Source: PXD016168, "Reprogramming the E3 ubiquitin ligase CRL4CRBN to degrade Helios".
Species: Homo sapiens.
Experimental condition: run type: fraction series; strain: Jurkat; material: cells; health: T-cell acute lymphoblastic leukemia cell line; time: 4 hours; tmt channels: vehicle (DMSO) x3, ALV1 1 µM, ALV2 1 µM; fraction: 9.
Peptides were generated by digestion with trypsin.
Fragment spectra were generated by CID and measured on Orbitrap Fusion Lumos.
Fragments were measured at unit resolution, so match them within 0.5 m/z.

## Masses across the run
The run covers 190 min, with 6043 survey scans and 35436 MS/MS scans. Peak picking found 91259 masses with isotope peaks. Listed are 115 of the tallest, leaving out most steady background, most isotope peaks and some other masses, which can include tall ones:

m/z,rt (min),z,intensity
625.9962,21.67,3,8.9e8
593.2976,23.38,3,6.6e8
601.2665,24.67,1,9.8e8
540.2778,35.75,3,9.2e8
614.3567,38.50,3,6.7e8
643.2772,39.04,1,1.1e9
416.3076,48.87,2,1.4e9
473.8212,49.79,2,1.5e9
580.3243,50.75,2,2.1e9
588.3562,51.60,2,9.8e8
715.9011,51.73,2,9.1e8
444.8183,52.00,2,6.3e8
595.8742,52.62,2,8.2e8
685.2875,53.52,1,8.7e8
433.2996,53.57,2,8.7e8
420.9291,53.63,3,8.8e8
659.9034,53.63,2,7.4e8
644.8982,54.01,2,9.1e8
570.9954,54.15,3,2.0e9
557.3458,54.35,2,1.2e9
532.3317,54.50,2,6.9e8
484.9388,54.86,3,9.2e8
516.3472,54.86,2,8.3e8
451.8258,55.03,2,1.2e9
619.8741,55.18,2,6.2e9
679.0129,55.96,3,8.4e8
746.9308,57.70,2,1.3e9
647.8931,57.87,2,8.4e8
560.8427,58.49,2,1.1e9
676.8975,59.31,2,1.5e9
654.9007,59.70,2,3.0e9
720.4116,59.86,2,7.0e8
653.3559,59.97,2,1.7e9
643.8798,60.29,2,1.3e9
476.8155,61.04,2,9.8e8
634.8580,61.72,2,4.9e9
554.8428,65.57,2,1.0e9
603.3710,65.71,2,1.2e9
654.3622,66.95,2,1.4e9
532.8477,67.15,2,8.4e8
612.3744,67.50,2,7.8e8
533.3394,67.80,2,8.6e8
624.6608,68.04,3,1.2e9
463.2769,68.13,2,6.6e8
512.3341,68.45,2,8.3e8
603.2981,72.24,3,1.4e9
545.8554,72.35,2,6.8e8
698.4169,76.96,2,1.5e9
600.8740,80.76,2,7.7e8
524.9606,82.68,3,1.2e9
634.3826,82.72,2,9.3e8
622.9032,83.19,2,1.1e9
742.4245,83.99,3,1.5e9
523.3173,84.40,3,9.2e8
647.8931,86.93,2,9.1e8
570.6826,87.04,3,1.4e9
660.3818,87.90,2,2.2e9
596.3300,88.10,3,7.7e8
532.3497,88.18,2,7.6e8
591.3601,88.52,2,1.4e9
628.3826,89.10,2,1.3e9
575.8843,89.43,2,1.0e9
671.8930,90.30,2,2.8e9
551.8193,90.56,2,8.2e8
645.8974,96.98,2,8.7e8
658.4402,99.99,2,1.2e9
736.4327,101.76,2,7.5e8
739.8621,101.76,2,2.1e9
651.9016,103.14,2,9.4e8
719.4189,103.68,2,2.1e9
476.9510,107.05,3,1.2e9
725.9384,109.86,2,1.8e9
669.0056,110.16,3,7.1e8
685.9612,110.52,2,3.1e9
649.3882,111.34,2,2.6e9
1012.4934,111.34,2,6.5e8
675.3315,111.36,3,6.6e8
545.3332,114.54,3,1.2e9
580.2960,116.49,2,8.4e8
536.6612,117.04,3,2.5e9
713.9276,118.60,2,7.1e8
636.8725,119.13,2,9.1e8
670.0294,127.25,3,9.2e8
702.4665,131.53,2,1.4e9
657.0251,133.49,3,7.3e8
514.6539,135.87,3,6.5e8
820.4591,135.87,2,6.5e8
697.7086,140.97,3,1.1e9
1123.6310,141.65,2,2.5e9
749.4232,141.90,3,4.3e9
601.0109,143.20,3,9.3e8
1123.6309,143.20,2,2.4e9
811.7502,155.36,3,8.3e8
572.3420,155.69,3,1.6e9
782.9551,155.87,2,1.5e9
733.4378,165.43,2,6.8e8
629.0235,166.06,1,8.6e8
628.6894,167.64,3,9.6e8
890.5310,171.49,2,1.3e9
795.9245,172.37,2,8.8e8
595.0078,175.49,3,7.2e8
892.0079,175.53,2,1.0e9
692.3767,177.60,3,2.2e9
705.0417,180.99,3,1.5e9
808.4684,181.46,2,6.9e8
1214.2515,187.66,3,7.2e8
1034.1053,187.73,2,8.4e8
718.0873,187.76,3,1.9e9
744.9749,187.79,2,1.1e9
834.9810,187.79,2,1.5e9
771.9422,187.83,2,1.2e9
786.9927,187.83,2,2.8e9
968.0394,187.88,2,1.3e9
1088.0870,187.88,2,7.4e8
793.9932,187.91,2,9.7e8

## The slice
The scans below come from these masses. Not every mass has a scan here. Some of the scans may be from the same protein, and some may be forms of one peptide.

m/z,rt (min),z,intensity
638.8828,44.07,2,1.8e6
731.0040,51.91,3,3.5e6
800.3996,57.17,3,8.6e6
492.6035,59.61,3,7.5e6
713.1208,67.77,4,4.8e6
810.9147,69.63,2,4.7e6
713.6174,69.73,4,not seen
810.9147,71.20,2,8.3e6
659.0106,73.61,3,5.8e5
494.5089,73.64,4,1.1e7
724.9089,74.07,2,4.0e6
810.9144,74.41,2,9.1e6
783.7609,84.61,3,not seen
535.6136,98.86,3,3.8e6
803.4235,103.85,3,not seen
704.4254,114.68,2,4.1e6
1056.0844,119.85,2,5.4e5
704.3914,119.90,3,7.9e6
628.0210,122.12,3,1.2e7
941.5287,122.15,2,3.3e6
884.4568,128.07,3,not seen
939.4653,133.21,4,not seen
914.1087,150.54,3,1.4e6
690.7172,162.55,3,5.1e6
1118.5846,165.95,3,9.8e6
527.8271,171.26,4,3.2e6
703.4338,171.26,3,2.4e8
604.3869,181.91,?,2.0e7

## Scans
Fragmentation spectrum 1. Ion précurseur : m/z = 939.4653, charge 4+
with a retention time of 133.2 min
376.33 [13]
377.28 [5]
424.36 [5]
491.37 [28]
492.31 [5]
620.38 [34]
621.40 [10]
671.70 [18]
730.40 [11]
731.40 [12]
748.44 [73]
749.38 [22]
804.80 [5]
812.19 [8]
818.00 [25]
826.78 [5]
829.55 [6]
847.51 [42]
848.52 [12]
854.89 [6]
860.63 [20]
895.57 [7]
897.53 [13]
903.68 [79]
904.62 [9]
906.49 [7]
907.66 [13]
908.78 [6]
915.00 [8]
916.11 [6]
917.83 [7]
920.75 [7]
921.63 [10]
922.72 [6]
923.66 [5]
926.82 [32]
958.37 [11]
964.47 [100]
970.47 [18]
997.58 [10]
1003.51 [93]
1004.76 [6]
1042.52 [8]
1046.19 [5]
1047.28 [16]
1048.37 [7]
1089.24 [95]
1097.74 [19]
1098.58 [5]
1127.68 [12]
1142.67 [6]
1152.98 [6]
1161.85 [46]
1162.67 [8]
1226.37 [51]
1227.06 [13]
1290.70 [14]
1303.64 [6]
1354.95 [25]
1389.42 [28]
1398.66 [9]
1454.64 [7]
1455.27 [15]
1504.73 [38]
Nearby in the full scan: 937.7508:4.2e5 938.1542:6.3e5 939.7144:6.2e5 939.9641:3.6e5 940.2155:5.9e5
Annotated peaks: 376.33 -> y1 +K(tmt) | 491.37 -> y2 +D | 620.38 -> y3 +E | 748.44 -> y4 +Q | 847.51 -> y5 +V | 424.36 -> y5(2+) | 964.47 -> y14(2+) | 1142.67 -> b8 | 1047.28 -> b16(2+) | 1097.74 -> b17(2+) +T | 1161.85 -> b18(2+) +Q | 1226.37 -> b19(2+) +E | 1454.64 -> b23(2+) | 730.40 -> y4-H2O | 731.40 -> y4-NH3 | 829.55 -> y5-H2O | 897.53 -> b6-H2O | 1389.42 -> b22-H2O(2+) | 1354.95 -> b21(2+) or y21-H2O(2+) | 492.31 -> y2+i | 621.40 -> y3+i | 749.38 -> y4+i | 848.52 -> y5+i
Peptide matches:
  (tmt)-DEALEQNIQ(deam)ALEENHQTQEQESLVQEDK(tmt) | very low, 25%
  (tmt)-DEALEQN(deam)IQALEENHQTQEQESLVQEDK(tmt) | very low, 25%
  (tmt)-DEALEQNIQALEEN(deam)HQTQEQESLVQEDK(tmt) | very low, 25%
  (tmt)-DEALEQ(deam)NIQALEENHQTQEQESLVQEDK(tmt) | very low, 10%
Protein: Microtubule-associated protein 1A (MAP1A, P78559)

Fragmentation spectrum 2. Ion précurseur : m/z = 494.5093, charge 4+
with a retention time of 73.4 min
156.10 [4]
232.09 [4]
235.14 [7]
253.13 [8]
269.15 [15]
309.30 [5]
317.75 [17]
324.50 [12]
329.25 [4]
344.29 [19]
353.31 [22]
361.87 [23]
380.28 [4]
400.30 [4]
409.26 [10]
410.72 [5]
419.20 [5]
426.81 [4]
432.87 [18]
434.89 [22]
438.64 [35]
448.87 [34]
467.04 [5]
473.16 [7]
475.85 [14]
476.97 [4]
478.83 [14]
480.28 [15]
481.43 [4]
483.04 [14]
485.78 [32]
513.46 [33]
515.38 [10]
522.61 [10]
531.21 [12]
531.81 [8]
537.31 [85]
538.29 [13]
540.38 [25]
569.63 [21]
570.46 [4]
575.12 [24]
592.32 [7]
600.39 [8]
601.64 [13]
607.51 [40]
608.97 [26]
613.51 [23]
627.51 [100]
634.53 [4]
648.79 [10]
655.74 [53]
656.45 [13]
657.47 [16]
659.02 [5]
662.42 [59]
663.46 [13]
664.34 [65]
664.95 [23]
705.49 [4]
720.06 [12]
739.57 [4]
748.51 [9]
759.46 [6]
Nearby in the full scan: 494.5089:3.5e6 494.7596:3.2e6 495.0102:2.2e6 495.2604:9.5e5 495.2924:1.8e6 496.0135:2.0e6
Annotated peaks: 156.10 -> y1 +H | 253.13 -> y2 +P | 409.26 -> y3 +R | 480.28 -> y4 +A | 537.31 -> y5 +G | 269.15 -> y5(2+) | 361.87 -> y7(2+) +GQ | 419.20 -> y8(2+) +D | 475.85 -> y9(2+) +L | 317.75 -> y9(3+) | 540.38 -> y10(2+) +E | 608.97 -> y11(2+) +H | 657.47 -> y12(2+) +P | 438.64 -> y12(3+) | 329.25 -> b1 +(tmt)-V | 515.38 -> b2 +W | 662.42 -> b3 +F | 759.46 -> b4 +P | 448.87 -> b5(2+) +H | 513.46 -> b6(2+) +E | 627.51 -> b8(2+) +LD | 655.74 -> b9(2+) +G | 720.06 -> b10(2+) +Q | 748.51 -> b11(2+) +G | 607.51 -> b14(3+) +ARP | 235.14 -> y2-H2O | 634.53 -> a3 | 481.43 -> y4+i | 538.29 -> y5+i | 663.46 -> b3+i
Peptide matches:
  (tmt)-VWFPHELDGQGARPH | high, 99%
Protein: Microtubule-associated protein 1A (MAP1A, P78559)

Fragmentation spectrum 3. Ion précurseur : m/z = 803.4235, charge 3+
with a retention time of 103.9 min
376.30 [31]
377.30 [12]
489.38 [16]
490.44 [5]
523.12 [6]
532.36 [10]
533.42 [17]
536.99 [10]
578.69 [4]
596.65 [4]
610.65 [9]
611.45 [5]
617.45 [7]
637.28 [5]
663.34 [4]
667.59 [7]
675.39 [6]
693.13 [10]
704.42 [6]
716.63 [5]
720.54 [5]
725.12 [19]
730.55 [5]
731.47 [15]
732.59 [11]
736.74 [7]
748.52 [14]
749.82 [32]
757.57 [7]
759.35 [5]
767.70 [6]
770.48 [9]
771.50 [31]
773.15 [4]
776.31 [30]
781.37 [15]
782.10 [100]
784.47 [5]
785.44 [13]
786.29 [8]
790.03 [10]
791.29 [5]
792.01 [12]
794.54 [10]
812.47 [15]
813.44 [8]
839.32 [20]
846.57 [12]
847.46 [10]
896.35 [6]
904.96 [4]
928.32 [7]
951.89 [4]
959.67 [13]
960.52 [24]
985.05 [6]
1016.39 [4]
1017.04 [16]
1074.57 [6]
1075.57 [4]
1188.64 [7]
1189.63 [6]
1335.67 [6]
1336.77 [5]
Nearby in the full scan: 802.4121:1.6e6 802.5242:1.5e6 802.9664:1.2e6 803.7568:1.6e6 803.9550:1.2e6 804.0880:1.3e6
Annotated peaks: none made
Peptide matches: no reliable match

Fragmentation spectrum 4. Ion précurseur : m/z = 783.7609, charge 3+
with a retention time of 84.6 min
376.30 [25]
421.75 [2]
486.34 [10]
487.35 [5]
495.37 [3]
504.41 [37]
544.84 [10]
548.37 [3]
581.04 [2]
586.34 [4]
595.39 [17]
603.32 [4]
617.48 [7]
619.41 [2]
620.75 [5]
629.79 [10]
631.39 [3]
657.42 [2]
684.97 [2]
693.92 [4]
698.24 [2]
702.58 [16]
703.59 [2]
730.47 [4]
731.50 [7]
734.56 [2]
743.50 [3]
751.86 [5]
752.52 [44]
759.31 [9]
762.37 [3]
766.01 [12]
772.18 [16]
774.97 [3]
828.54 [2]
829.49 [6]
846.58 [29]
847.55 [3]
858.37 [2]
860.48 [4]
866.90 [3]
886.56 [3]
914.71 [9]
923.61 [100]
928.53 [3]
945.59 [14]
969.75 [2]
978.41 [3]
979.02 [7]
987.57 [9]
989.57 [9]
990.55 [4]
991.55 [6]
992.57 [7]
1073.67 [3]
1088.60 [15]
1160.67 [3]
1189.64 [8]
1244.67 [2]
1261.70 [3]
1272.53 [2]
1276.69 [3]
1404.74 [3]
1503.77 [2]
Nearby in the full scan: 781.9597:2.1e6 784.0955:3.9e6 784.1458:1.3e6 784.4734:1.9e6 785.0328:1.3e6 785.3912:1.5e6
Annotated peaks: 376.30 -> y1 +K(tmt) | 504.41 -> y2 +Q | 617.48 -> y3 +L | 731.50 -> y4 +N | 846.58 -> y5 +D | 945.59 -> y6 +V | 1073.67 -> y7 +Q | 1160.67 -> y8 +S | 581.04 -> y8(2+) | 1261.70 -> y9 +T | 631.39 -> y9(2+) | 603.32 -> b4 | 702.58 -> b5 +V | 759.31 -> b6 +G | 860.48 -> b7 +T | 989.57 -> b8 +E | 1088.60 -> b9 +V | 544.84 -> b9(2+) | 1189.64 -> b10 +T | 595.39 -> b10(2+) | 1276.69 -> b11 +S | 1404.74 -> b12 +Q | 1503.77 -> b13 +V | 752.52 -> b13(2+) | 866.90 -> b15(2+) +DN | 923.61 -> b16(2+) +L | 987.57 -> b17(2+) +Q | 486.34 -> y2-H2O | 829.49 -> y5-NH3 | 928.53 -> y6-NH3 | 629.79 -> b11-H2O(2+) | 693.92 -> b12-H2O(2+) | 743.50 -> b13-H2O(2+) | 914.71 -> b16-H2O(2+) | 703.59 -> b5+i | 847.55 -> y5+i | 990.55 -> b8+i
Peptide matches:
  (tmt)-GQSTVGTEVTSQVDNLQK(tmt) | high, 99%
Protein: Peroxisome proliferator-activated receptor gamma coactivator-related protein 1 (PPRC1, Q5VV67)

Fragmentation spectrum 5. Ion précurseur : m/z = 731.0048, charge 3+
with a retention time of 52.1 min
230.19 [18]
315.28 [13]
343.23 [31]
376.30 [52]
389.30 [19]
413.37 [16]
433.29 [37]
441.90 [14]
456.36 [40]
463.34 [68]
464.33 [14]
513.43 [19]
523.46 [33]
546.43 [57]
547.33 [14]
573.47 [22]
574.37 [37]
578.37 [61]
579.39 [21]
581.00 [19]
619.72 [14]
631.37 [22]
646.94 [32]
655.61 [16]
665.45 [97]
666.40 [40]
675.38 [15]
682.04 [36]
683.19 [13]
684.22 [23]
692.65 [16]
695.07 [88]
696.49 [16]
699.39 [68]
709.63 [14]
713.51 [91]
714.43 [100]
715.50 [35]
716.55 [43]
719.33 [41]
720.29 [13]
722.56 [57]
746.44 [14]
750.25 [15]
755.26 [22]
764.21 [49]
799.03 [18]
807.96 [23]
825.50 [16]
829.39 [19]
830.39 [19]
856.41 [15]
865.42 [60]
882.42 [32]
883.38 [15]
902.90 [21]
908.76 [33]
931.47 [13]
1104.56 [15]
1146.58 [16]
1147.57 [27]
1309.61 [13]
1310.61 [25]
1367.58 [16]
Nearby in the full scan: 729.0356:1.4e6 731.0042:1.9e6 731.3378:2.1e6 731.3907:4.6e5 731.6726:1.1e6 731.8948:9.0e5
Annotated peaks: 376.30 -> y1 +K(tmt) | 463.34 -> y2 +S | 578.37 -> y3 +D | 665.45 -> y4 +S | 825.50 -> y5 +C(cam) | 413.37 -> y5(2+) | 882.42 -> y6 +G | 441.90 -> y6(2+) | 523.46 -> y7(2+) +Y | 581.00 -> y8(2+) +D | 631.37 -> y9(2+) +T | 682.04 -> y10(2+) +T | 829.39 -> b7 | 1146.58 -> b10 +TTD | 1309.61 -> b11 +Y | 655.61 -> b11(2+) | 684.22 -> b12(2+) +G | 764.21 -> b13(2+) +C(cam) | 908.76 -> b16(2+) +SDS | 464.33 -> y2+i | 579.39 -> y3+i | 666.40 -> y4+i | 883.38 -> y6+i
Peptide matches:
  YTIGHAWTTDYGC(cam)SDSK(tmt) | high, 99%
Protein: Prolyl endopeptidase (PREP, P48147)

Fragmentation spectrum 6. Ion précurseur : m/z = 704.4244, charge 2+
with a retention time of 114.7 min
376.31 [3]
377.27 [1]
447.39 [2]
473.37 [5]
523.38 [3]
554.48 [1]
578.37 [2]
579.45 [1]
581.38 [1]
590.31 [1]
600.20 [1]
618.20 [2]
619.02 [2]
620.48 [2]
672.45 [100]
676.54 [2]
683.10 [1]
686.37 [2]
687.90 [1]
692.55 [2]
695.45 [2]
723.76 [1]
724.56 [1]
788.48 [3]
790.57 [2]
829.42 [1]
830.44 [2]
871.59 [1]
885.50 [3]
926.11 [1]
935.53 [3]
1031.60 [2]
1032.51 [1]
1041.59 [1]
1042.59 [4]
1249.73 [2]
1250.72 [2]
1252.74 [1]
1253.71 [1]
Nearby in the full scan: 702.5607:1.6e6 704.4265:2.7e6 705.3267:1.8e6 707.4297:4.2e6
Annotated peaks: 376.31 -> y1 +K(tmt) | 473.37 -> y2 +P | 620.48 -> y3 +F | 790.57 -> y5 +GI | 1031.60 -> y7 +LQ | 788.48 -> b5 | 935.53 -> b6 +F | 695.45 -> prec-H2O(2+)
Peptide matches:
  (tmt)-M(ox)LQGIFPK(tmt) | fairly high, 90%
Protein: Dedicator of cytokinesis protein 2 (DOCK2, Q92608)

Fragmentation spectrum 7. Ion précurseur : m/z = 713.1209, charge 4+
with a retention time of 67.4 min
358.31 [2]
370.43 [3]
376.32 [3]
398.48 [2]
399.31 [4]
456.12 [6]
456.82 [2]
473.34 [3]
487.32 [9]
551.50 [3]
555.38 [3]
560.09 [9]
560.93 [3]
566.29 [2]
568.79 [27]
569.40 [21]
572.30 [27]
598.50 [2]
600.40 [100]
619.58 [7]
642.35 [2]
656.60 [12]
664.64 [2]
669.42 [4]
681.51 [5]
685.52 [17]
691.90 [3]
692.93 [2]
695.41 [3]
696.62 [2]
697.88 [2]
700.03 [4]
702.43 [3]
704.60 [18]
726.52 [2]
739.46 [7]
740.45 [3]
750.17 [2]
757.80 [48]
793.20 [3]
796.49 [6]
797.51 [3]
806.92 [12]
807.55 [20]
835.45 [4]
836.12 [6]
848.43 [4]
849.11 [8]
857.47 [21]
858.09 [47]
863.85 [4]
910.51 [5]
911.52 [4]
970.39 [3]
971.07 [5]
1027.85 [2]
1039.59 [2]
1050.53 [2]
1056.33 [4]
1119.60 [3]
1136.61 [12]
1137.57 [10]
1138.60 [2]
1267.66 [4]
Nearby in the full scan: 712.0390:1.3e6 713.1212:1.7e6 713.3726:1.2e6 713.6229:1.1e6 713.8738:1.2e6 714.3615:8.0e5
Annotated peaks: 399.31 -> y3 +HSR | 555.38 -> y5 +GV | 642.35 -> y6 +S | 739.46 -> y7 +P | 910.51 -> y9 +NG | 1039.59 -> y10 +E | 1136.61 -> y11 +P | 568.79 -> y11(2+) | 726.52 -> y14(2+) +DVT | 685.52 -> y20(3+) | 656.60 -> b10(2+) | 757.80 -> b12(2+) +SD | 806.92 -> b13(2+) +V | 857.47 -> b14(2+) +T | 740.45 -> y7+i | 1137.57 -> y11+i
Peptide matches:
  (tmt)-LRPSIDESAISDVTPENGPSGVHSR | high, 99%
Protein: Zinc finger and BTB domain-containing protein 5 (ZBTB5, O15062)

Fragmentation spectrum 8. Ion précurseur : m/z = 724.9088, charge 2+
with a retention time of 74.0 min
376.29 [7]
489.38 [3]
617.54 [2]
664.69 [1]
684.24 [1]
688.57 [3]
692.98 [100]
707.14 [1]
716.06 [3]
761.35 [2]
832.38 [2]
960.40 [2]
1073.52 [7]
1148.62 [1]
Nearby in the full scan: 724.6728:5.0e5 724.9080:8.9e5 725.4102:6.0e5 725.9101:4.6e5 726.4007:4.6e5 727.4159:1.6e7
Annotated peaks: 1148.62 -> y11 | 716.06 -> prec-H2O(2+)
Peptide matches:
  (tmt)-AAGINLM(ox)IGSTR | low, 60%
  (tmt)-QEESEQIK(tmt) | very low, 10%
  other | very low, 30%
Protein: ATP-dependent RNA helicase A (DHX9, Q08211), if the peptide is right

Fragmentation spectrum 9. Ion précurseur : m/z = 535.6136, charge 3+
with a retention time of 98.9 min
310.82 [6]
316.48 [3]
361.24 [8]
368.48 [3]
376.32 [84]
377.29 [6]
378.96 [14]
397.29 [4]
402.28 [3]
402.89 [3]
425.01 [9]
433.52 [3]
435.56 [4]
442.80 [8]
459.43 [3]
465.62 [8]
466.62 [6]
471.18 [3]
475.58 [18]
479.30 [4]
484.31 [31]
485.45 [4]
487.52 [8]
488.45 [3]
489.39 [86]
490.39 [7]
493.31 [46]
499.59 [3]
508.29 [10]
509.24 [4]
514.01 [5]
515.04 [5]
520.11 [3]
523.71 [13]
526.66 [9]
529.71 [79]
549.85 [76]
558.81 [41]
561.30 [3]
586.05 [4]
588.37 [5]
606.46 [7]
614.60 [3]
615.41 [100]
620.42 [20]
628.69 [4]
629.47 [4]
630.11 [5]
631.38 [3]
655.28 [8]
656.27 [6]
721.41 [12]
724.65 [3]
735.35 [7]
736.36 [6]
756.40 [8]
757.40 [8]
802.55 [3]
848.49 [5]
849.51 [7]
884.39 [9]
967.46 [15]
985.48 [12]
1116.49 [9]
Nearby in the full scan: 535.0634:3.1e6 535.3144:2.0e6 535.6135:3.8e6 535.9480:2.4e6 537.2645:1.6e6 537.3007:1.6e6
Annotated peaks: 376.32 -> y1 +K(tmt) | 489.39 -> y2 +L | 620.42 -> y3 +M | 561.30 -> b3 +(tmt)-MAE | 884.39 -> b5 +C(cam)Y | 985.48 -> b6 +T | 493.31 -> b6(2+) | 1116.49 -> b7 +M | 558.81 -> b7(2+) | 615.41 -> b8(2+) +L | 967.46 -> b6-H2O | 484.31 -> b6-H2O(2+) | 549.85 -> b7-H2O(2+) | 721.41 -> y4 or b4 | 529.71 -> prec-H2O(3+) | 377.29 -> y1+i | 490.39 -> y2+i
Peptide matches:
  (tmt)-MAEC(cam)YTMLK(tmt) | high, 99%
Protein: Anaphase-promoting complex subunit 7 (ANAPC7, Q9UJX3)

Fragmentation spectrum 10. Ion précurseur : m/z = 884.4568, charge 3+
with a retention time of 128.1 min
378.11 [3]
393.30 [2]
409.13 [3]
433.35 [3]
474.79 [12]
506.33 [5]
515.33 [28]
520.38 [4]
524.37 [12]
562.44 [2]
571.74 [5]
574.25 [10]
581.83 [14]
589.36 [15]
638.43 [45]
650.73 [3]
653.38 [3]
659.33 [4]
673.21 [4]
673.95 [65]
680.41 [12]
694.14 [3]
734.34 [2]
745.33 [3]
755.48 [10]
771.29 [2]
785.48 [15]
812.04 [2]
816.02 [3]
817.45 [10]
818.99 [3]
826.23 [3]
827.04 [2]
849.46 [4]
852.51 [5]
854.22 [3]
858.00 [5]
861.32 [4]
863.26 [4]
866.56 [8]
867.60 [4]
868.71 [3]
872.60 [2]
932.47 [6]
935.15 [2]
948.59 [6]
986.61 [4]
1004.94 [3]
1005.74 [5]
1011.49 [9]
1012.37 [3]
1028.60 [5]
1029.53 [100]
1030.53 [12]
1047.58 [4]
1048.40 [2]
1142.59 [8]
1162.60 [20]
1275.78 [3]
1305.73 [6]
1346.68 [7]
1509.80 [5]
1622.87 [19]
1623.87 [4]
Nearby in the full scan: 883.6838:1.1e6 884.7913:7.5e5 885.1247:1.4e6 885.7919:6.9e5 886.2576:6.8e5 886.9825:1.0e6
Annotated peaks: 520.38 -> y3 +SGK(tmt) | 680.41 -> y4 +C(cam) | 817.45 -> y5 +H | 932.47 -> y6 +N(deam) | 1029.53 -> y7 +P | 515.33 -> y7(2+) | 1142.59 -> y8 +I | 1305.73 -> y9 +Y | 653.38 -> y9(2+) | 745.33 -> y11(2+) +LA | 852.51 -> y13(2+) +VD | 589.36 -> b5 | 785.48 -> b7 +PV | 948.59 -> b8 +Y | 474.79 -> b8(2+) | 1047.58 -> b9 +V | 524.37 -> b9(2+) | 1162.60 -> b10 +D | 581.83 -> b10(2+) | 1275.78 -> b11 +L | 638.43 -> b11(2+) | 1346.68 -> b12 +A | 673.95 -> b12(2+) | 1509.80 -> b13 +Y | 755.48 -> b13(2+) | 1622.87 -> b14 +I | 812.04 -> b14(2+) | 986.61 -> b17(2+) +PN(deam)H | 1011.49 -> y7-H2O | 1012.37 -> y7-H2O+i | 1030.53 -> y7+i | 1048.40 -> b9+i | 1623.87 -> b14+i
Peptide matches:
  (tmt)-GSSGAPVYVDLAYIPN(deam)HC(cam)SGK(tmt) | high, 98%
Protein: Microtubule-associated protein 1A (MAP1A, P78559)

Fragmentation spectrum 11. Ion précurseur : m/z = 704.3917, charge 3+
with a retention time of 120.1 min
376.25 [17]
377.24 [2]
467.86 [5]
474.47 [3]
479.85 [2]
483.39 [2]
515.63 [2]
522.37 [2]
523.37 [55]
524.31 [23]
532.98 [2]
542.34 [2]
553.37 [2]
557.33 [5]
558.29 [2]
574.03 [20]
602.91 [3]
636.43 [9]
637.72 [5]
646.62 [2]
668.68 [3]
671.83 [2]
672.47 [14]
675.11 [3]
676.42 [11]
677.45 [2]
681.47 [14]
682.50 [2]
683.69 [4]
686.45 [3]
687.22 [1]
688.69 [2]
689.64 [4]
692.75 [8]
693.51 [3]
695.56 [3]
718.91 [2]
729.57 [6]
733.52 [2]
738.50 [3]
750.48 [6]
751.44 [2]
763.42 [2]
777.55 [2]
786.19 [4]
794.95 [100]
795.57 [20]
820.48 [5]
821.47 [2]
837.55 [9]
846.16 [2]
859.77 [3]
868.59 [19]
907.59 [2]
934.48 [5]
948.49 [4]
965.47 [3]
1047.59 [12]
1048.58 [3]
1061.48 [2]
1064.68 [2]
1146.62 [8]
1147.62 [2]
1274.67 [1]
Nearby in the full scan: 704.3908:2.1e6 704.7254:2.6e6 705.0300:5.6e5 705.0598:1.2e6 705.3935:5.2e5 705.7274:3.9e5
Annotated peaks: 376.25 -> y1 +K(tmt) | 523.37 -> y2 +F | 636.43 -> y3 +L | 750.48 -> y4 +N | 837.55 -> y5 +S | 965.47 -> y6 +Q | 1064.68 -> y7 +V | 934.48 -> b6 | 1047.59 -> b7 +I | 1146.62 -> b8 +V | 574.03 -> b8(2+) | 1274.67 -> b9 +Q | 681.47 -> b10(2+) +S | 738.50 -> b11(2+) +N | 794.95 -> b12(2+) +L | 868.59 -> b13(2+) +F | 733.52 -> y4-NH3 | 820.48 -> y5-NH3 | 672.47 -> b10-H2O(2+) | 377.24 -> y1+i | 751.44 -> y4+i | 821.47 -> y5-NH3+i | 1048.58 -> b7+i | 1147.62 -> b8+i
Peptide matches:
  (tmt)-VQSM(ox)NEIVQSNLFK(tmt) | high, 99%
Protein: Dedicator of cytokinesis protein 2 (DOCK2, Q92608)

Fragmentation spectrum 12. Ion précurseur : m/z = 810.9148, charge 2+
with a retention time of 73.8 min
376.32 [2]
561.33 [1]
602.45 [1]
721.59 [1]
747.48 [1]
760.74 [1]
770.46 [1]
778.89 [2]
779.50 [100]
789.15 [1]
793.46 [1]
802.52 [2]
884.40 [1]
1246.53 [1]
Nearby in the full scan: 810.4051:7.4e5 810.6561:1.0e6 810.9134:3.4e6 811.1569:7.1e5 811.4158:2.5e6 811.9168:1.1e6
Relative to scan 9, the neutral mass is about 16.00 Da heavier. Recurring here: scan 9's b3, b5 and y1.
Annotated peaks: 376.32 -> y1 +K(tmt) | 561.33 -> b3 +(tmt)-MAE | 884.40 -> b5 +C(cam)Y
Peptide matches:
  (tmt)-MAEC(cam)YTM(ox)LK(tmt) | medium, 65%
  (tmt)-M(ox)AEC(cam)YTMLK(tmt) | very low, 20%
Protein: Anaphase-promoting complex subunit 7 (ANAPC7, Q9UJX3)

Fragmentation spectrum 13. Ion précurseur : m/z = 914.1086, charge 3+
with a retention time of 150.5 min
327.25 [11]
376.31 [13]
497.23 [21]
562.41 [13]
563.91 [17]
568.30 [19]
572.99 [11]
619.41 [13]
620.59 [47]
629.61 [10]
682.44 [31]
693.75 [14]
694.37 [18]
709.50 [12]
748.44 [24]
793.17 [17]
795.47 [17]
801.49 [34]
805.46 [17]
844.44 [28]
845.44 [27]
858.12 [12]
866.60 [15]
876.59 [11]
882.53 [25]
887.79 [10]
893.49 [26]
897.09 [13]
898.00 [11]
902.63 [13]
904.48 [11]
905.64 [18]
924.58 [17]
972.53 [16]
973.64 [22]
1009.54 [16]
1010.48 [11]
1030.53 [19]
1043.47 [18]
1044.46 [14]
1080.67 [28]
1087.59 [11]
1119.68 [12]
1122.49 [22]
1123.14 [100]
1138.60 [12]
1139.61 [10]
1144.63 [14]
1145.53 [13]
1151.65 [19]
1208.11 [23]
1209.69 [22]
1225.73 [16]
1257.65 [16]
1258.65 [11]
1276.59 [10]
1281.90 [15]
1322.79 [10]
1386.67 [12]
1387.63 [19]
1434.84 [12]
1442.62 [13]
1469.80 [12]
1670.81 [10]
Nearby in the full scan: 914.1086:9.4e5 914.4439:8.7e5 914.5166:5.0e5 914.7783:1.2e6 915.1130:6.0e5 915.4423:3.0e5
Annotated peaks: 327.25 -> y3 +HGN | 497.23 -> y5 +GL | 568.30 -> y6 +A | 682.44 -> y7 +N | 795.47 -> y8 +L | 1009.54 -> y10 +VD | 1138.60 -> y11 +E | 844.44 -> b5 | 972.53 -> b6 +Q | 1043.47 -> b7 +A | 1144.63 -> b8 +T | 1257.65 -> b9 +L | 1386.67 -> b10 +E | 801.49 -> b12(2+) +SE | 866.60 -> b13(2+) +E | 973.64 -> b15(2+) +VD | 1122.49 -> b18(2+) +LNA | 1276.59 -> b21(2+) +GLH | 1010.48 -> y10+i | 1044.46 -> b7+i | 1139.61 -> y11+i | 1258.65 -> b9+i
Peptide matches:
  (tmt)-EEQEVQATLESEEVDLNAGLHGN | high, 99%
Protein: ATP-dependent RNA helicase A (DHX9, Q08211)

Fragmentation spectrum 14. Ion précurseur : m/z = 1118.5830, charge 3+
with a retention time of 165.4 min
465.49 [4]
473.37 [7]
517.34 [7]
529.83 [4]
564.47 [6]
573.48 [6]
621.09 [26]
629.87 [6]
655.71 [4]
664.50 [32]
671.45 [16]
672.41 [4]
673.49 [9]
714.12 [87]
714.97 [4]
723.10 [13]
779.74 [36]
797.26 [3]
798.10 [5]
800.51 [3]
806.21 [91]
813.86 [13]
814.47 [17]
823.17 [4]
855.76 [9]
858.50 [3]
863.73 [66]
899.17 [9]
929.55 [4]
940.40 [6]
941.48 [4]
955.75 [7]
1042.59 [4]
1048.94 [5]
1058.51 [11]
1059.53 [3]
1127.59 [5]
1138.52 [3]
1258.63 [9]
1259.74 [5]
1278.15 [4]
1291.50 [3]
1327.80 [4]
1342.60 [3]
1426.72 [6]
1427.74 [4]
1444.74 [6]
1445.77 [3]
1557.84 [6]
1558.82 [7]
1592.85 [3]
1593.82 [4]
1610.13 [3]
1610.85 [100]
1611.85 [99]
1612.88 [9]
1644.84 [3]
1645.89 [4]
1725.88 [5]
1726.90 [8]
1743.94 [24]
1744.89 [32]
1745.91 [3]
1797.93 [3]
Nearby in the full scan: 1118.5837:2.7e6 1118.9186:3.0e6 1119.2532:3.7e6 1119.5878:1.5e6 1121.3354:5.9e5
Annotated peaks: 473.37 -> y2 +PK(tmt) | 671.45 -> y4 +PT | 800.51 -> y5 +E | 1042.59 -> y7 +NQ | 714.12 -> y11(2+) | 1610.85 -> y13 +PS | 806.21 -> y13(2+) | 855.76 -> y14(2+) +V | 899.17 -> y15(2+) +S | 517.34 -> b3 +(tmt)-SLS | 858.50 -> b6 +PED | 929.55 -> b7 +A | 1058.51 -> b8 +E | 1258.63 -> b10 +SL | 673.49 -> b11(2+) +S | 1444.74 -> b12 +V | 723.10 -> b12(2+) | 1557.84 -> b13 +L | 779.74 -> b13(2+) | 1644.84 -> b14 +S | 823.17 -> b14(2+) | 1743.94 -> b15 +V | 1592.85 -> y13-H2O | 1593.82 -> y13-NH3 | 1127.59 -> b9-H2O | 813.86 -> b14-H2O(2+) | 1725.88 -> b15-H2O | 863.73 -> b15-H2O(2+) | 672.41 -> y4+i | 1059.53 -> b8+i | 1259.74 -> b10+i | 1445.77 -> b12+i | 1558.82 -> b13+i | 1611.85 -> y13+i | 1645.89 -> b14+i
Peptide matches:
  (tmt)-SLSPEDAESLSVLSVPSPDTANQEPTPK(tmt) | high, 99%
Protein: Microtubule-associated protein 1A (MAP1A, P78559)

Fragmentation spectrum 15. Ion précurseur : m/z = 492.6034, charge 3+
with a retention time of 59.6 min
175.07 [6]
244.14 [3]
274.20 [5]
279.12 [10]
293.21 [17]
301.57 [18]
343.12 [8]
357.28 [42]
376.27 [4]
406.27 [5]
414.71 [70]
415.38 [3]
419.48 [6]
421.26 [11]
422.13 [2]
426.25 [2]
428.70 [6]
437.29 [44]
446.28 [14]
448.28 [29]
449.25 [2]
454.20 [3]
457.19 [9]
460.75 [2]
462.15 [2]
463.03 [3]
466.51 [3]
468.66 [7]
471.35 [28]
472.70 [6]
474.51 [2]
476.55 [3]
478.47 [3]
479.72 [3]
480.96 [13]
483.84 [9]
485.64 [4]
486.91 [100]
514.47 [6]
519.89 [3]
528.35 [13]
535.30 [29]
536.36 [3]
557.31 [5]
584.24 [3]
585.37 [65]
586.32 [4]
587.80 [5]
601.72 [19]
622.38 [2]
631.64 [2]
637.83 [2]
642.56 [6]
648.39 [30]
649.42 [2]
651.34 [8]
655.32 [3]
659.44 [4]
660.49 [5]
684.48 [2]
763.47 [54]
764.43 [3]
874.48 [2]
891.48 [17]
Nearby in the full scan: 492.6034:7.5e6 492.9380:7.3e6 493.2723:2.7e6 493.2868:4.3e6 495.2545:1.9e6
Annotated peaks: 175.07 -> y1 +R | 274.20 -> y2 +V | 421.26 -> y3 +F | 535.30 -> y4 +N | 648.39 -> y5 +L | 763.47 -> y6 +D | 891.48 -> y7 +Q | 446.28 -> y7(2+) | 448.28 -> b2 +(tmt)-AF | 585.37 -> b3 +H | 293.21 -> b3(2+) | 357.28 -> b4(2+) +Q | 414.71 -> b5(2+) +D | 471.35 -> b6(2+) +L | 528.35 -> b7(2+) +N | 601.72 -> b8(2+) +F | 651.34 -> b9(2+) +V | 437.29 -> y7-H2O(2+) | 557.31 -> a3 | 486.91 -> prec-H2O(3+) | 422.13 -> y3+i | 449.25 -> b2+i | 536.36 -> y4+i | 586.32 -> b3+i | 649.42 -> y5+i | 764.43 -> y6+i
Peptide matches:
  (tmt)-AFHQDLNFVR | high, 99%
Protein: Fatty acid desaturase 3 (FADS3, Q9Y5Q0)

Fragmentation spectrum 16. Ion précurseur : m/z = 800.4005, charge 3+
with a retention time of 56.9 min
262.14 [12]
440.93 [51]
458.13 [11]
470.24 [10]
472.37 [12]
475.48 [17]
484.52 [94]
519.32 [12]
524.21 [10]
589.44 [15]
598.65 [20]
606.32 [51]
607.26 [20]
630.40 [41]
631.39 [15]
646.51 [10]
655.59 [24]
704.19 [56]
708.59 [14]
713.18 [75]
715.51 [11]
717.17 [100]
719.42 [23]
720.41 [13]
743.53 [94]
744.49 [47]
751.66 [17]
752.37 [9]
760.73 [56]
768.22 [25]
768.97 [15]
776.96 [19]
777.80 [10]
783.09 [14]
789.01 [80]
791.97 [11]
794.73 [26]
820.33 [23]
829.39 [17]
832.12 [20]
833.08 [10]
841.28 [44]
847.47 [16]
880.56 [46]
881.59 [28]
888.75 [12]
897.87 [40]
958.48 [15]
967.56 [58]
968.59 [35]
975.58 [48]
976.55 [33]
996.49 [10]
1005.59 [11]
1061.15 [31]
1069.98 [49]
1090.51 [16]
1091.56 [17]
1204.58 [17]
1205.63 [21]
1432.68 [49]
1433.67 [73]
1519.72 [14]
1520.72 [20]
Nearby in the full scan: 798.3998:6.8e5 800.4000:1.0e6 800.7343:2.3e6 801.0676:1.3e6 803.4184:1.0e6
Annotated peaks: 262.14 -> y2 +SR | 519.32 -> y4 +QE | 606.32 -> y5 +S | 719.42 -> y6 +I | 847.47 -> y7 +Q | 975.58 -> y8 +Q | 1090.51 -> y9 +D | 1204.58 -> y10 +N | 1432.68 -> y12 +PM | 717.17 -> y12(2+) | 1519.72 -> y13 +S | 760.73 -> y13(2+) | 472.37 -> b2 +(tmt)-LE | 630.40 -> b4 +SA | 743.53 -> b5 +I | 880.56 -> b6 +H | 440.93 -> b6(2+) | 967.56 -> b7 +S | 484.52 -> b7(2+) | 598.65 -> b9(2+) +PM | 655.59 -> b10(2+) +N | 713.18 -> b11(2+) +D | 776.96 -> b12(2+) +Q | 841.28 -> b13(2+) +Q | 897.87 -> b14(2+) +I | 1069.98 -> b17(2+) +SQE | 958.48 -> y8-NH3 | 589.44 -> b9-H2O(2+) | 646.51 -> b10-H2O(2+) | 832.12 -> b13-H2O(2+) | 715.51 -> a5 | 996.49 -> b16-NH3(2+) or b16-H2O(2+) | 794.73 -> prec-H2O(3+) | 607.26 -> y5+i | 631.39 -> b4+i | 720.41 -> y6+i | 744.49 -> b5+i | 881.59 -> b6+i | 968.59 -> b7+i | 976.55 -> y8+i
Peptide matches:
  (tmt)-LESAIHSPMNDQQISQESR | high, 99%
Protein: Retroelement silencing factor 1 (RESF1, Q9HCM1)

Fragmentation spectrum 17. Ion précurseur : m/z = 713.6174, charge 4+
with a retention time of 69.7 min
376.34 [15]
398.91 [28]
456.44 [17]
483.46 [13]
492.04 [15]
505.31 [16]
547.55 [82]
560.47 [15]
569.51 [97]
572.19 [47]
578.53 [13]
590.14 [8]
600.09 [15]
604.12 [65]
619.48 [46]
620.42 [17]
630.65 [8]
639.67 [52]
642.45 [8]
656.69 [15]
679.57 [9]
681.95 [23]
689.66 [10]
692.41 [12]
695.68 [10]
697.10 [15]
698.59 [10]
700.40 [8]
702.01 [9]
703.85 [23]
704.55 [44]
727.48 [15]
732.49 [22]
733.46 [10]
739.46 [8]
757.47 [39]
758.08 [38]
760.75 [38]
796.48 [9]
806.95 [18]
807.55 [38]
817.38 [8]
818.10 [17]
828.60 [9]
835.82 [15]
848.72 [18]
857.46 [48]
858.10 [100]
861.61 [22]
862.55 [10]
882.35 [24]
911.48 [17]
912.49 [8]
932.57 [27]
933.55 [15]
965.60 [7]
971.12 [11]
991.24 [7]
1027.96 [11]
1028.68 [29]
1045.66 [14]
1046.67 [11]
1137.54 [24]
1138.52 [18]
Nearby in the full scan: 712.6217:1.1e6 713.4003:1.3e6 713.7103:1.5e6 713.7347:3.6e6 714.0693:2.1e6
Annotated peaks: 642.45 -> y6 | 739.46 -> y7 +P | 1137.54 -> y11 | 600.09 -> b9(2+) | 757.47 -> b12(2+) +ISD | 806.95 -> b13(2+) +V | 857.46 -> b14(2+) +T | 456.44 -> b6(2+) or y9(2+) | 569.51 -> y11(2+) or y17-H2O(3+) | 796.48 -> y8 or b5 | 911.48 -> y9 or b6 | 1027.96 -> y20(2+) or b17(2+) | 1138.52 -> y11+i
Peptide matches:
  (tmt)-LRPSIDESAISDVTPEN(deam)GPSGVHSR isolated at M+1 | fairly high, 90%
Protein: Zinc finger and BTB domain-containing protein 5 (ZBTB5, O15062)

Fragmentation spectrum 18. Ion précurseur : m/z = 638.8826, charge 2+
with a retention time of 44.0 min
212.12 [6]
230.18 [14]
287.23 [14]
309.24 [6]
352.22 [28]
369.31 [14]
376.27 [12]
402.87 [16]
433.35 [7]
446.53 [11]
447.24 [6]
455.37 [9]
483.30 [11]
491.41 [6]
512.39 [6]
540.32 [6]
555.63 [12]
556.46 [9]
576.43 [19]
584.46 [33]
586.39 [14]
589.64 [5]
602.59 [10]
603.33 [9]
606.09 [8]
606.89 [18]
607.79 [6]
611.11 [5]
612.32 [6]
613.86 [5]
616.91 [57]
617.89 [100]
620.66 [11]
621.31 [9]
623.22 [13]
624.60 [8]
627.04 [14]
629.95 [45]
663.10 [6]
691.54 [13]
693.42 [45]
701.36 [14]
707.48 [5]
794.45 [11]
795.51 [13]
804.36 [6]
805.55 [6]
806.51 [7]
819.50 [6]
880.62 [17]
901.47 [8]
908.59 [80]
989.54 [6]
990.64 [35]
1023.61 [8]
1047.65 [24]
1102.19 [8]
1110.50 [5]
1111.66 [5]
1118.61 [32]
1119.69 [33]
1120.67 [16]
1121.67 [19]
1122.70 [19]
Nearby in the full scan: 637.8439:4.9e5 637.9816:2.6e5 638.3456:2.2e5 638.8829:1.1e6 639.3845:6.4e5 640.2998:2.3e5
Annotated peaks: 369.31 -> y3 +PPR | 693.42 -> y7 | 794.45 -> y8 +T | 447.24 -> y9(2+) +V | 990.64 -> y10 +P | 287.23 -> b1 +(tmt)-G | 483.30 -> b3 +PV | 584.46 -> b4 +T | 795.51 -> b7 +PGG | 908.59 -> b8 +L | 352.22 -> y3-NH3 | 455.37 -> a3 | 880.62 -> a8 | 629.95 -> prec-H2O(2+)
Peptide matches:
  (tmt)-GPVTPGGLPPR | high, 99%
Protein: Cleavage stimulation factor subunit 2 tau variant (CSTF2T, Q9H0L4)

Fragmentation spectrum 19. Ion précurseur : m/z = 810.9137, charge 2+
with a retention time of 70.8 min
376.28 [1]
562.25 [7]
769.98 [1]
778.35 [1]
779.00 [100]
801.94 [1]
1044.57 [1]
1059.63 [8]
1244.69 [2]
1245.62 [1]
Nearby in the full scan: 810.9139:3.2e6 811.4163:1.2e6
Annotated peaks: 376.28 -> y1 +K(tmt)
Peptide matches:
  (tmt)-M(ox)AEC(cam)YTMLK(tmt) | fairly high, 90%
Protein: Anaphase-promoting complex subunit 7 (ANAPC7, Q9UJX3)

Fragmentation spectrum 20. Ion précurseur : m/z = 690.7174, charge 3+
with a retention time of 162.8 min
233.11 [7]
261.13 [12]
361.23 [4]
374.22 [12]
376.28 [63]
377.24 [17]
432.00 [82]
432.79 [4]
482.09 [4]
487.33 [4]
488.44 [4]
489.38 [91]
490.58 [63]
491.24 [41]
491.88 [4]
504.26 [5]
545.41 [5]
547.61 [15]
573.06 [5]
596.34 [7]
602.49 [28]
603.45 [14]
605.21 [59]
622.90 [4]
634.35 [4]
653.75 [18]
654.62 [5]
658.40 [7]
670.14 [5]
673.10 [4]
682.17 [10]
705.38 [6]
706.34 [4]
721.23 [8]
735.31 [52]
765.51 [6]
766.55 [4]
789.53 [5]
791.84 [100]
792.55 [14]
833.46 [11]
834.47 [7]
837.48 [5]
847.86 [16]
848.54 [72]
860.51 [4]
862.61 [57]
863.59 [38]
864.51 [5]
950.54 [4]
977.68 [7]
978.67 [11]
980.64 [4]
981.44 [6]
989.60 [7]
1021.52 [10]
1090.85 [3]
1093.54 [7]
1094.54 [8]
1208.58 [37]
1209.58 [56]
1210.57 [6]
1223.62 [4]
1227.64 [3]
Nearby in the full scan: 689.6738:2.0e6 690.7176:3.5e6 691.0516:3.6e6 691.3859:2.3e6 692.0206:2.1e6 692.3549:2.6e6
Annotated peaks: 376.28 -> y1 +K(tmt) | 489.38 -> y2 +I | 602.49 -> y3 +L | 765.51 -> y4 +Y | 862.61 -> y5 +P | 432.00 -> y5(2+) | 977.68 -> y6 +D | 634.35 -> b3 +(tmt)-FEQ | 705.38 -> b4 +A | 833.46 -> b5 +Q | 491.24 -> b6(2+) +M(ox) | 1093.54 -> b7 +L | 547.61 -> b7(2+) | 1208.58 -> b8 +D | 605.21 -> b8(2+) | 653.75 -> b9(2+) +P | 735.31 -> b10(2+) +Y | 791.84 -> b11(2+) +L | 847.86 -> b12(2+) or y12(2+) | 603.45 -> y3+i | 706.34 -> b4+i | 834.47 -> b5+i | 863.59 -> y5+i
Peptide matches:
  (tmt)-FEQAQM(ox)LDPYLIK(tmt) | high, 99%
Protein: Anaphase-promoting complex subunit 7 (ANAPC7, Q9UJX3)

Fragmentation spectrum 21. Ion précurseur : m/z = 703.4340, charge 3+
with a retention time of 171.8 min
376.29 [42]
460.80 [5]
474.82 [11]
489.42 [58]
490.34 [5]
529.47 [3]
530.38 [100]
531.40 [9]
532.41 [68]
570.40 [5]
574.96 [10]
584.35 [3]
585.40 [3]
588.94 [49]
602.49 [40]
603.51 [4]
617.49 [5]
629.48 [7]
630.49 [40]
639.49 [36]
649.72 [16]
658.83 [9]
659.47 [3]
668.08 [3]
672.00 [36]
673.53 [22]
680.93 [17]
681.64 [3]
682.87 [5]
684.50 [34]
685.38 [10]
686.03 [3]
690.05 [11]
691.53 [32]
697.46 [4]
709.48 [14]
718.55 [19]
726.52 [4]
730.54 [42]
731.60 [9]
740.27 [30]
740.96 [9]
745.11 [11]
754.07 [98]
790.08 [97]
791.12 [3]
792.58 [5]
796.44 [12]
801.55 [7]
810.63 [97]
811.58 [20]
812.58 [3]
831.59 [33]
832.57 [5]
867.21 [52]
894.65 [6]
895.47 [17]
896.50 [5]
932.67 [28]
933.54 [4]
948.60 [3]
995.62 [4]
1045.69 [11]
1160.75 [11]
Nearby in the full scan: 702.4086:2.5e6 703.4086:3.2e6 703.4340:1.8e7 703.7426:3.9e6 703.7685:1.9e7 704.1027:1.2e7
Annotated peaks: 376.29 -> y1 +K(tmt) | 489.42 -> y2 +L | 602.49 -> y3 +L | 673.53 -> y4 +A | 730.54 -> y5 +G | 831.59 -> y6 +T | 932.67 -> y7 +T | 1045.69 -> y8 +L | 1160.75 -> y9 +D | 649.72 -> y10(2+) +H | 570.40 -> b3 +(tmt)-NIL | 948.60 -> b6 +QLH | 474.82 -> b6(2+) | 532.41 -> b7(2+) +D | 588.94 -> b8(2+) +L | 639.49 -> b9(2+) +T | 690.05 -> b10(2+) +T | 718.55 -> b11(2+) +G | 754.07 -> b12(2+) +A | 810.63 -> b13(2+) +L | 867.21 -> b14(2+) +L | 585.40 -> y3-NH3 | 630.49 -> b9-H2O(2+) | 680.93 -> b10-H2O(2+) | 709.48 -> b11-H2O(2+) | 745.11 -> b12-H2O(2+) | 801.55 -> b13-H2O(2+) | 490.34 -> y2+i | 603.51 -> y3+i | 731.60 -> y5+i | 832.57 -> y6+i | 933.54 -> y7+i
Peptide matches:
  (tmt)-NILQLHDLTTGALLK(tmt) | high, 99%
Protein: Prolyl endopeptidase (PREP, P48147)

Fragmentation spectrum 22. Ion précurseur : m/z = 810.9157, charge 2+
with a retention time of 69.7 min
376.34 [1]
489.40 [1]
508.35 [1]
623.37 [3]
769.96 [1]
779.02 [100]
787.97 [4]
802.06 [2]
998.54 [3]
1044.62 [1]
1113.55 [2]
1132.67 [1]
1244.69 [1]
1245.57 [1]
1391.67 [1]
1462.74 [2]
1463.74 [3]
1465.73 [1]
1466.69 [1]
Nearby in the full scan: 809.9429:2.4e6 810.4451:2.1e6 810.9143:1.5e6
Annotated peaks: 376.34 -> y1 +K(tmt) | 489.40 -> y2 +L | 1245.57 -> b8 | 802.06 -> prec-H2O(2+)
Peptide matches:
  (tmt)-M(ox)AEC(cam)YTMLK(tmt) | fairly high, 90%
Protein: Anaphase-promoting complex subunit 7 (ANAPC7, Q9UJX3)

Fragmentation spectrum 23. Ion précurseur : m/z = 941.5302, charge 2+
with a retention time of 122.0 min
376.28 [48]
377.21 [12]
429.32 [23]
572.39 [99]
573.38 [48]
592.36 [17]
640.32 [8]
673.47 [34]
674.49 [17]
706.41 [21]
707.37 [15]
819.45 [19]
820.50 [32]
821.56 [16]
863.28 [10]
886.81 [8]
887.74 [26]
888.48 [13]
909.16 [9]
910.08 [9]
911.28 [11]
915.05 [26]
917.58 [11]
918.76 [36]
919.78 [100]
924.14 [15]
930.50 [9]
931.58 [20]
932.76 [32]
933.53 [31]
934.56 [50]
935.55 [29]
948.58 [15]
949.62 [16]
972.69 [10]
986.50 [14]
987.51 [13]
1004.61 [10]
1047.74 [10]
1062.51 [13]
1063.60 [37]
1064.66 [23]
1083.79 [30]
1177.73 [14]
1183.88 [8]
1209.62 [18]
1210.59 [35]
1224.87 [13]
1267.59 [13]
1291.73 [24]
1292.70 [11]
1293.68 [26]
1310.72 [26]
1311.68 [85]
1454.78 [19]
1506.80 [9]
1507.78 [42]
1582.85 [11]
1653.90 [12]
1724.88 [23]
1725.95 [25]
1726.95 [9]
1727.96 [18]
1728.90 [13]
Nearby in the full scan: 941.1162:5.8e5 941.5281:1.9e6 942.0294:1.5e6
Annotated peaks: 376.28 -> y1 +K(tmt) | 572.39 -> y3 +PV | 673.47 -> y4 +T | 820.50 -> y5 +F | 948.58 -> y6 +Q | 1063.60 -> y7 +D | 429.32 -> b2 +(tmt)-AQ | 592.36 -> b3 +Y | 706.41 -> b4 +N | 819.45 -> b5 +L | 934.56 -> b6 +D | 1062.51 -> b7 +Q | 1209.62 -> b8 +F | 1310.72 -> b9 +T | 1506.80 -> b11 +PV | 931.58 -> y6-NH3 | 1293.68 -> b9-NH3 | 932.76 -> prec-H2O(2+) | 377.21 -> y1+i | 573.38 -> y3+i | 674.49 -> y4+i | 821.56 -> y5+i | 935.55 -> b6+i | 1064.66 -> y7+i
Peptide matches:
  (tmt)-AQYNLDQFTPVK(tmt) | high, 99%
Protein: F-actin-capping protein subunit alpha-2 (CAPZA2, P47755)

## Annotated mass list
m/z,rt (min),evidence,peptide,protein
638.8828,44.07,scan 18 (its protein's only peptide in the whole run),(tmt)-GPVTPGGLPPR,CSTF2T (rests on one peptide)
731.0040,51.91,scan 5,YTIGHAWTTDYGC(cam)SDSK(tmt),PREP
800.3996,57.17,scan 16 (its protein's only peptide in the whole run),(tmt)-LESAIHSPMNDQQISQESR,RESF1 (rests on one peptide)
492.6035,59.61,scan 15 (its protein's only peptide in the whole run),(tmt)-AFHQDLNFVR,FADS3 (rests on one peptide)
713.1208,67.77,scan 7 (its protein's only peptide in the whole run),(tmt)-LRPSIDESAISDVTPENGPSGVHSR,ZBTB5 (rests on one peptide)
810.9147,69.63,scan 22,(tmt)-M(ox)AEC(cam)YTMLK(tmt),ANAPC7
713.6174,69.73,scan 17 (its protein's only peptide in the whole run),(tmt)-LRPSIDESAISDVTPEN(deam)GPSGVHSR isolated at M+1,ZBTB5 (rests on one peptide)
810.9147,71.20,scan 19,(tmt)-M(ox)AEC(cam)YTMLK(tmt),ANAPC7
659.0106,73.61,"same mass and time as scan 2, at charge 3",(tmt)-VWFPHELDGQGARPH,MAP1A
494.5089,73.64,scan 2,(tmt)-VWFPHELDGQGARPH,MAP1A
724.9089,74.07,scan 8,(tmt)-AAGINLM(ox)IGSTR (uncertain),"DHX9, if the peptide is right"
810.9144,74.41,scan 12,(tmt)-MAEC(cam)YTM(ox)LK(tmt) (site uncertain),ANAPC7
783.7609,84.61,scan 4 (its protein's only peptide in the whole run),(tmt)-GQSTVGTEVTSQVDNLQK(tmt),PPRC1 (rests on one peptide)
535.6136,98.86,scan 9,(tmt)-MAEC(cam)YTMLK(tmt),ANAPC7
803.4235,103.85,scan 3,unlabelled,-
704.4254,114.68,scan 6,(tmt)-M(ox)LQGIFPK(tmt),DOCK2
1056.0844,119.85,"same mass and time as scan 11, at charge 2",(tmt)-VQSM(ox)NEIVQSNLFK(tmt),DOCK2
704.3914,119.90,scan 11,(tmt)-VQSM(ox)NEIVQSNLFK(tmt),DOCK2
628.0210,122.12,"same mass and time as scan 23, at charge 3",(tmt)-AQYNLDQFTPVK(tmt),CAPZA2
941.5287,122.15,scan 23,(tmt)-AQYNLDQFTPVK(tmt),CAPZA2
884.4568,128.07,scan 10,(tmt)-GSSGAPVYVDLAYIPN(deam)HC(cam)SGK(tmt),MAP1A
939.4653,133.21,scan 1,(tmt)-DEALEQNIQ(deam)ALEENHQTQEQESLVQEDK(tmt) (site uncertain),MAP1A
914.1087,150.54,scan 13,(tmt)-EEQEVQATLESEEVDLNAGLHGN,DHX9
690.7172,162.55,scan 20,(tmt)-FEQAQM(ox)LDPYLIK(tmt),ANAPC7
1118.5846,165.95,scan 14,(tmt)-SLSPEDAESLSVLSVPSPDTANQEPTPK(tmt),MAP1A
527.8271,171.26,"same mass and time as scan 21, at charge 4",(tmt)-NILQLHDLTTGALLK(tmt),PREP
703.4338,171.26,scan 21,(tmt)-NILQLHDLTTGALLK(tmt),PREP
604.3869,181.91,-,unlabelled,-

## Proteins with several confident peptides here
- Scans 1, 2, 10 and 14: 4 peptides of Microtubule-associated protein 1A (MAP1A, P78559). These scans cover residues 1144-1171, 1562-1589, 1706-1720 and 2685-2705 of its 2803 residues.
- Scans 5 and 21: 2 peptides of Prolyl endopeptidase (PREP, P48147). These scans cover residues 359-373 and 589-605 of its 710 residues.
- Scans 6 and 11: 2 peptides of Dedicator of cytokinesis protein 2 (DOCK2, Q92608). These scans cover residues 54-61 and 836-849 of its 1830 residues.
- Scans 9, 12, 19, 20 and 22: 2 peptides of Anaphase-promoting complex subunit 7 (ANAPC7, Q9UJX3). These scans cover residues 108-116 and 260-272 of its 565 residues.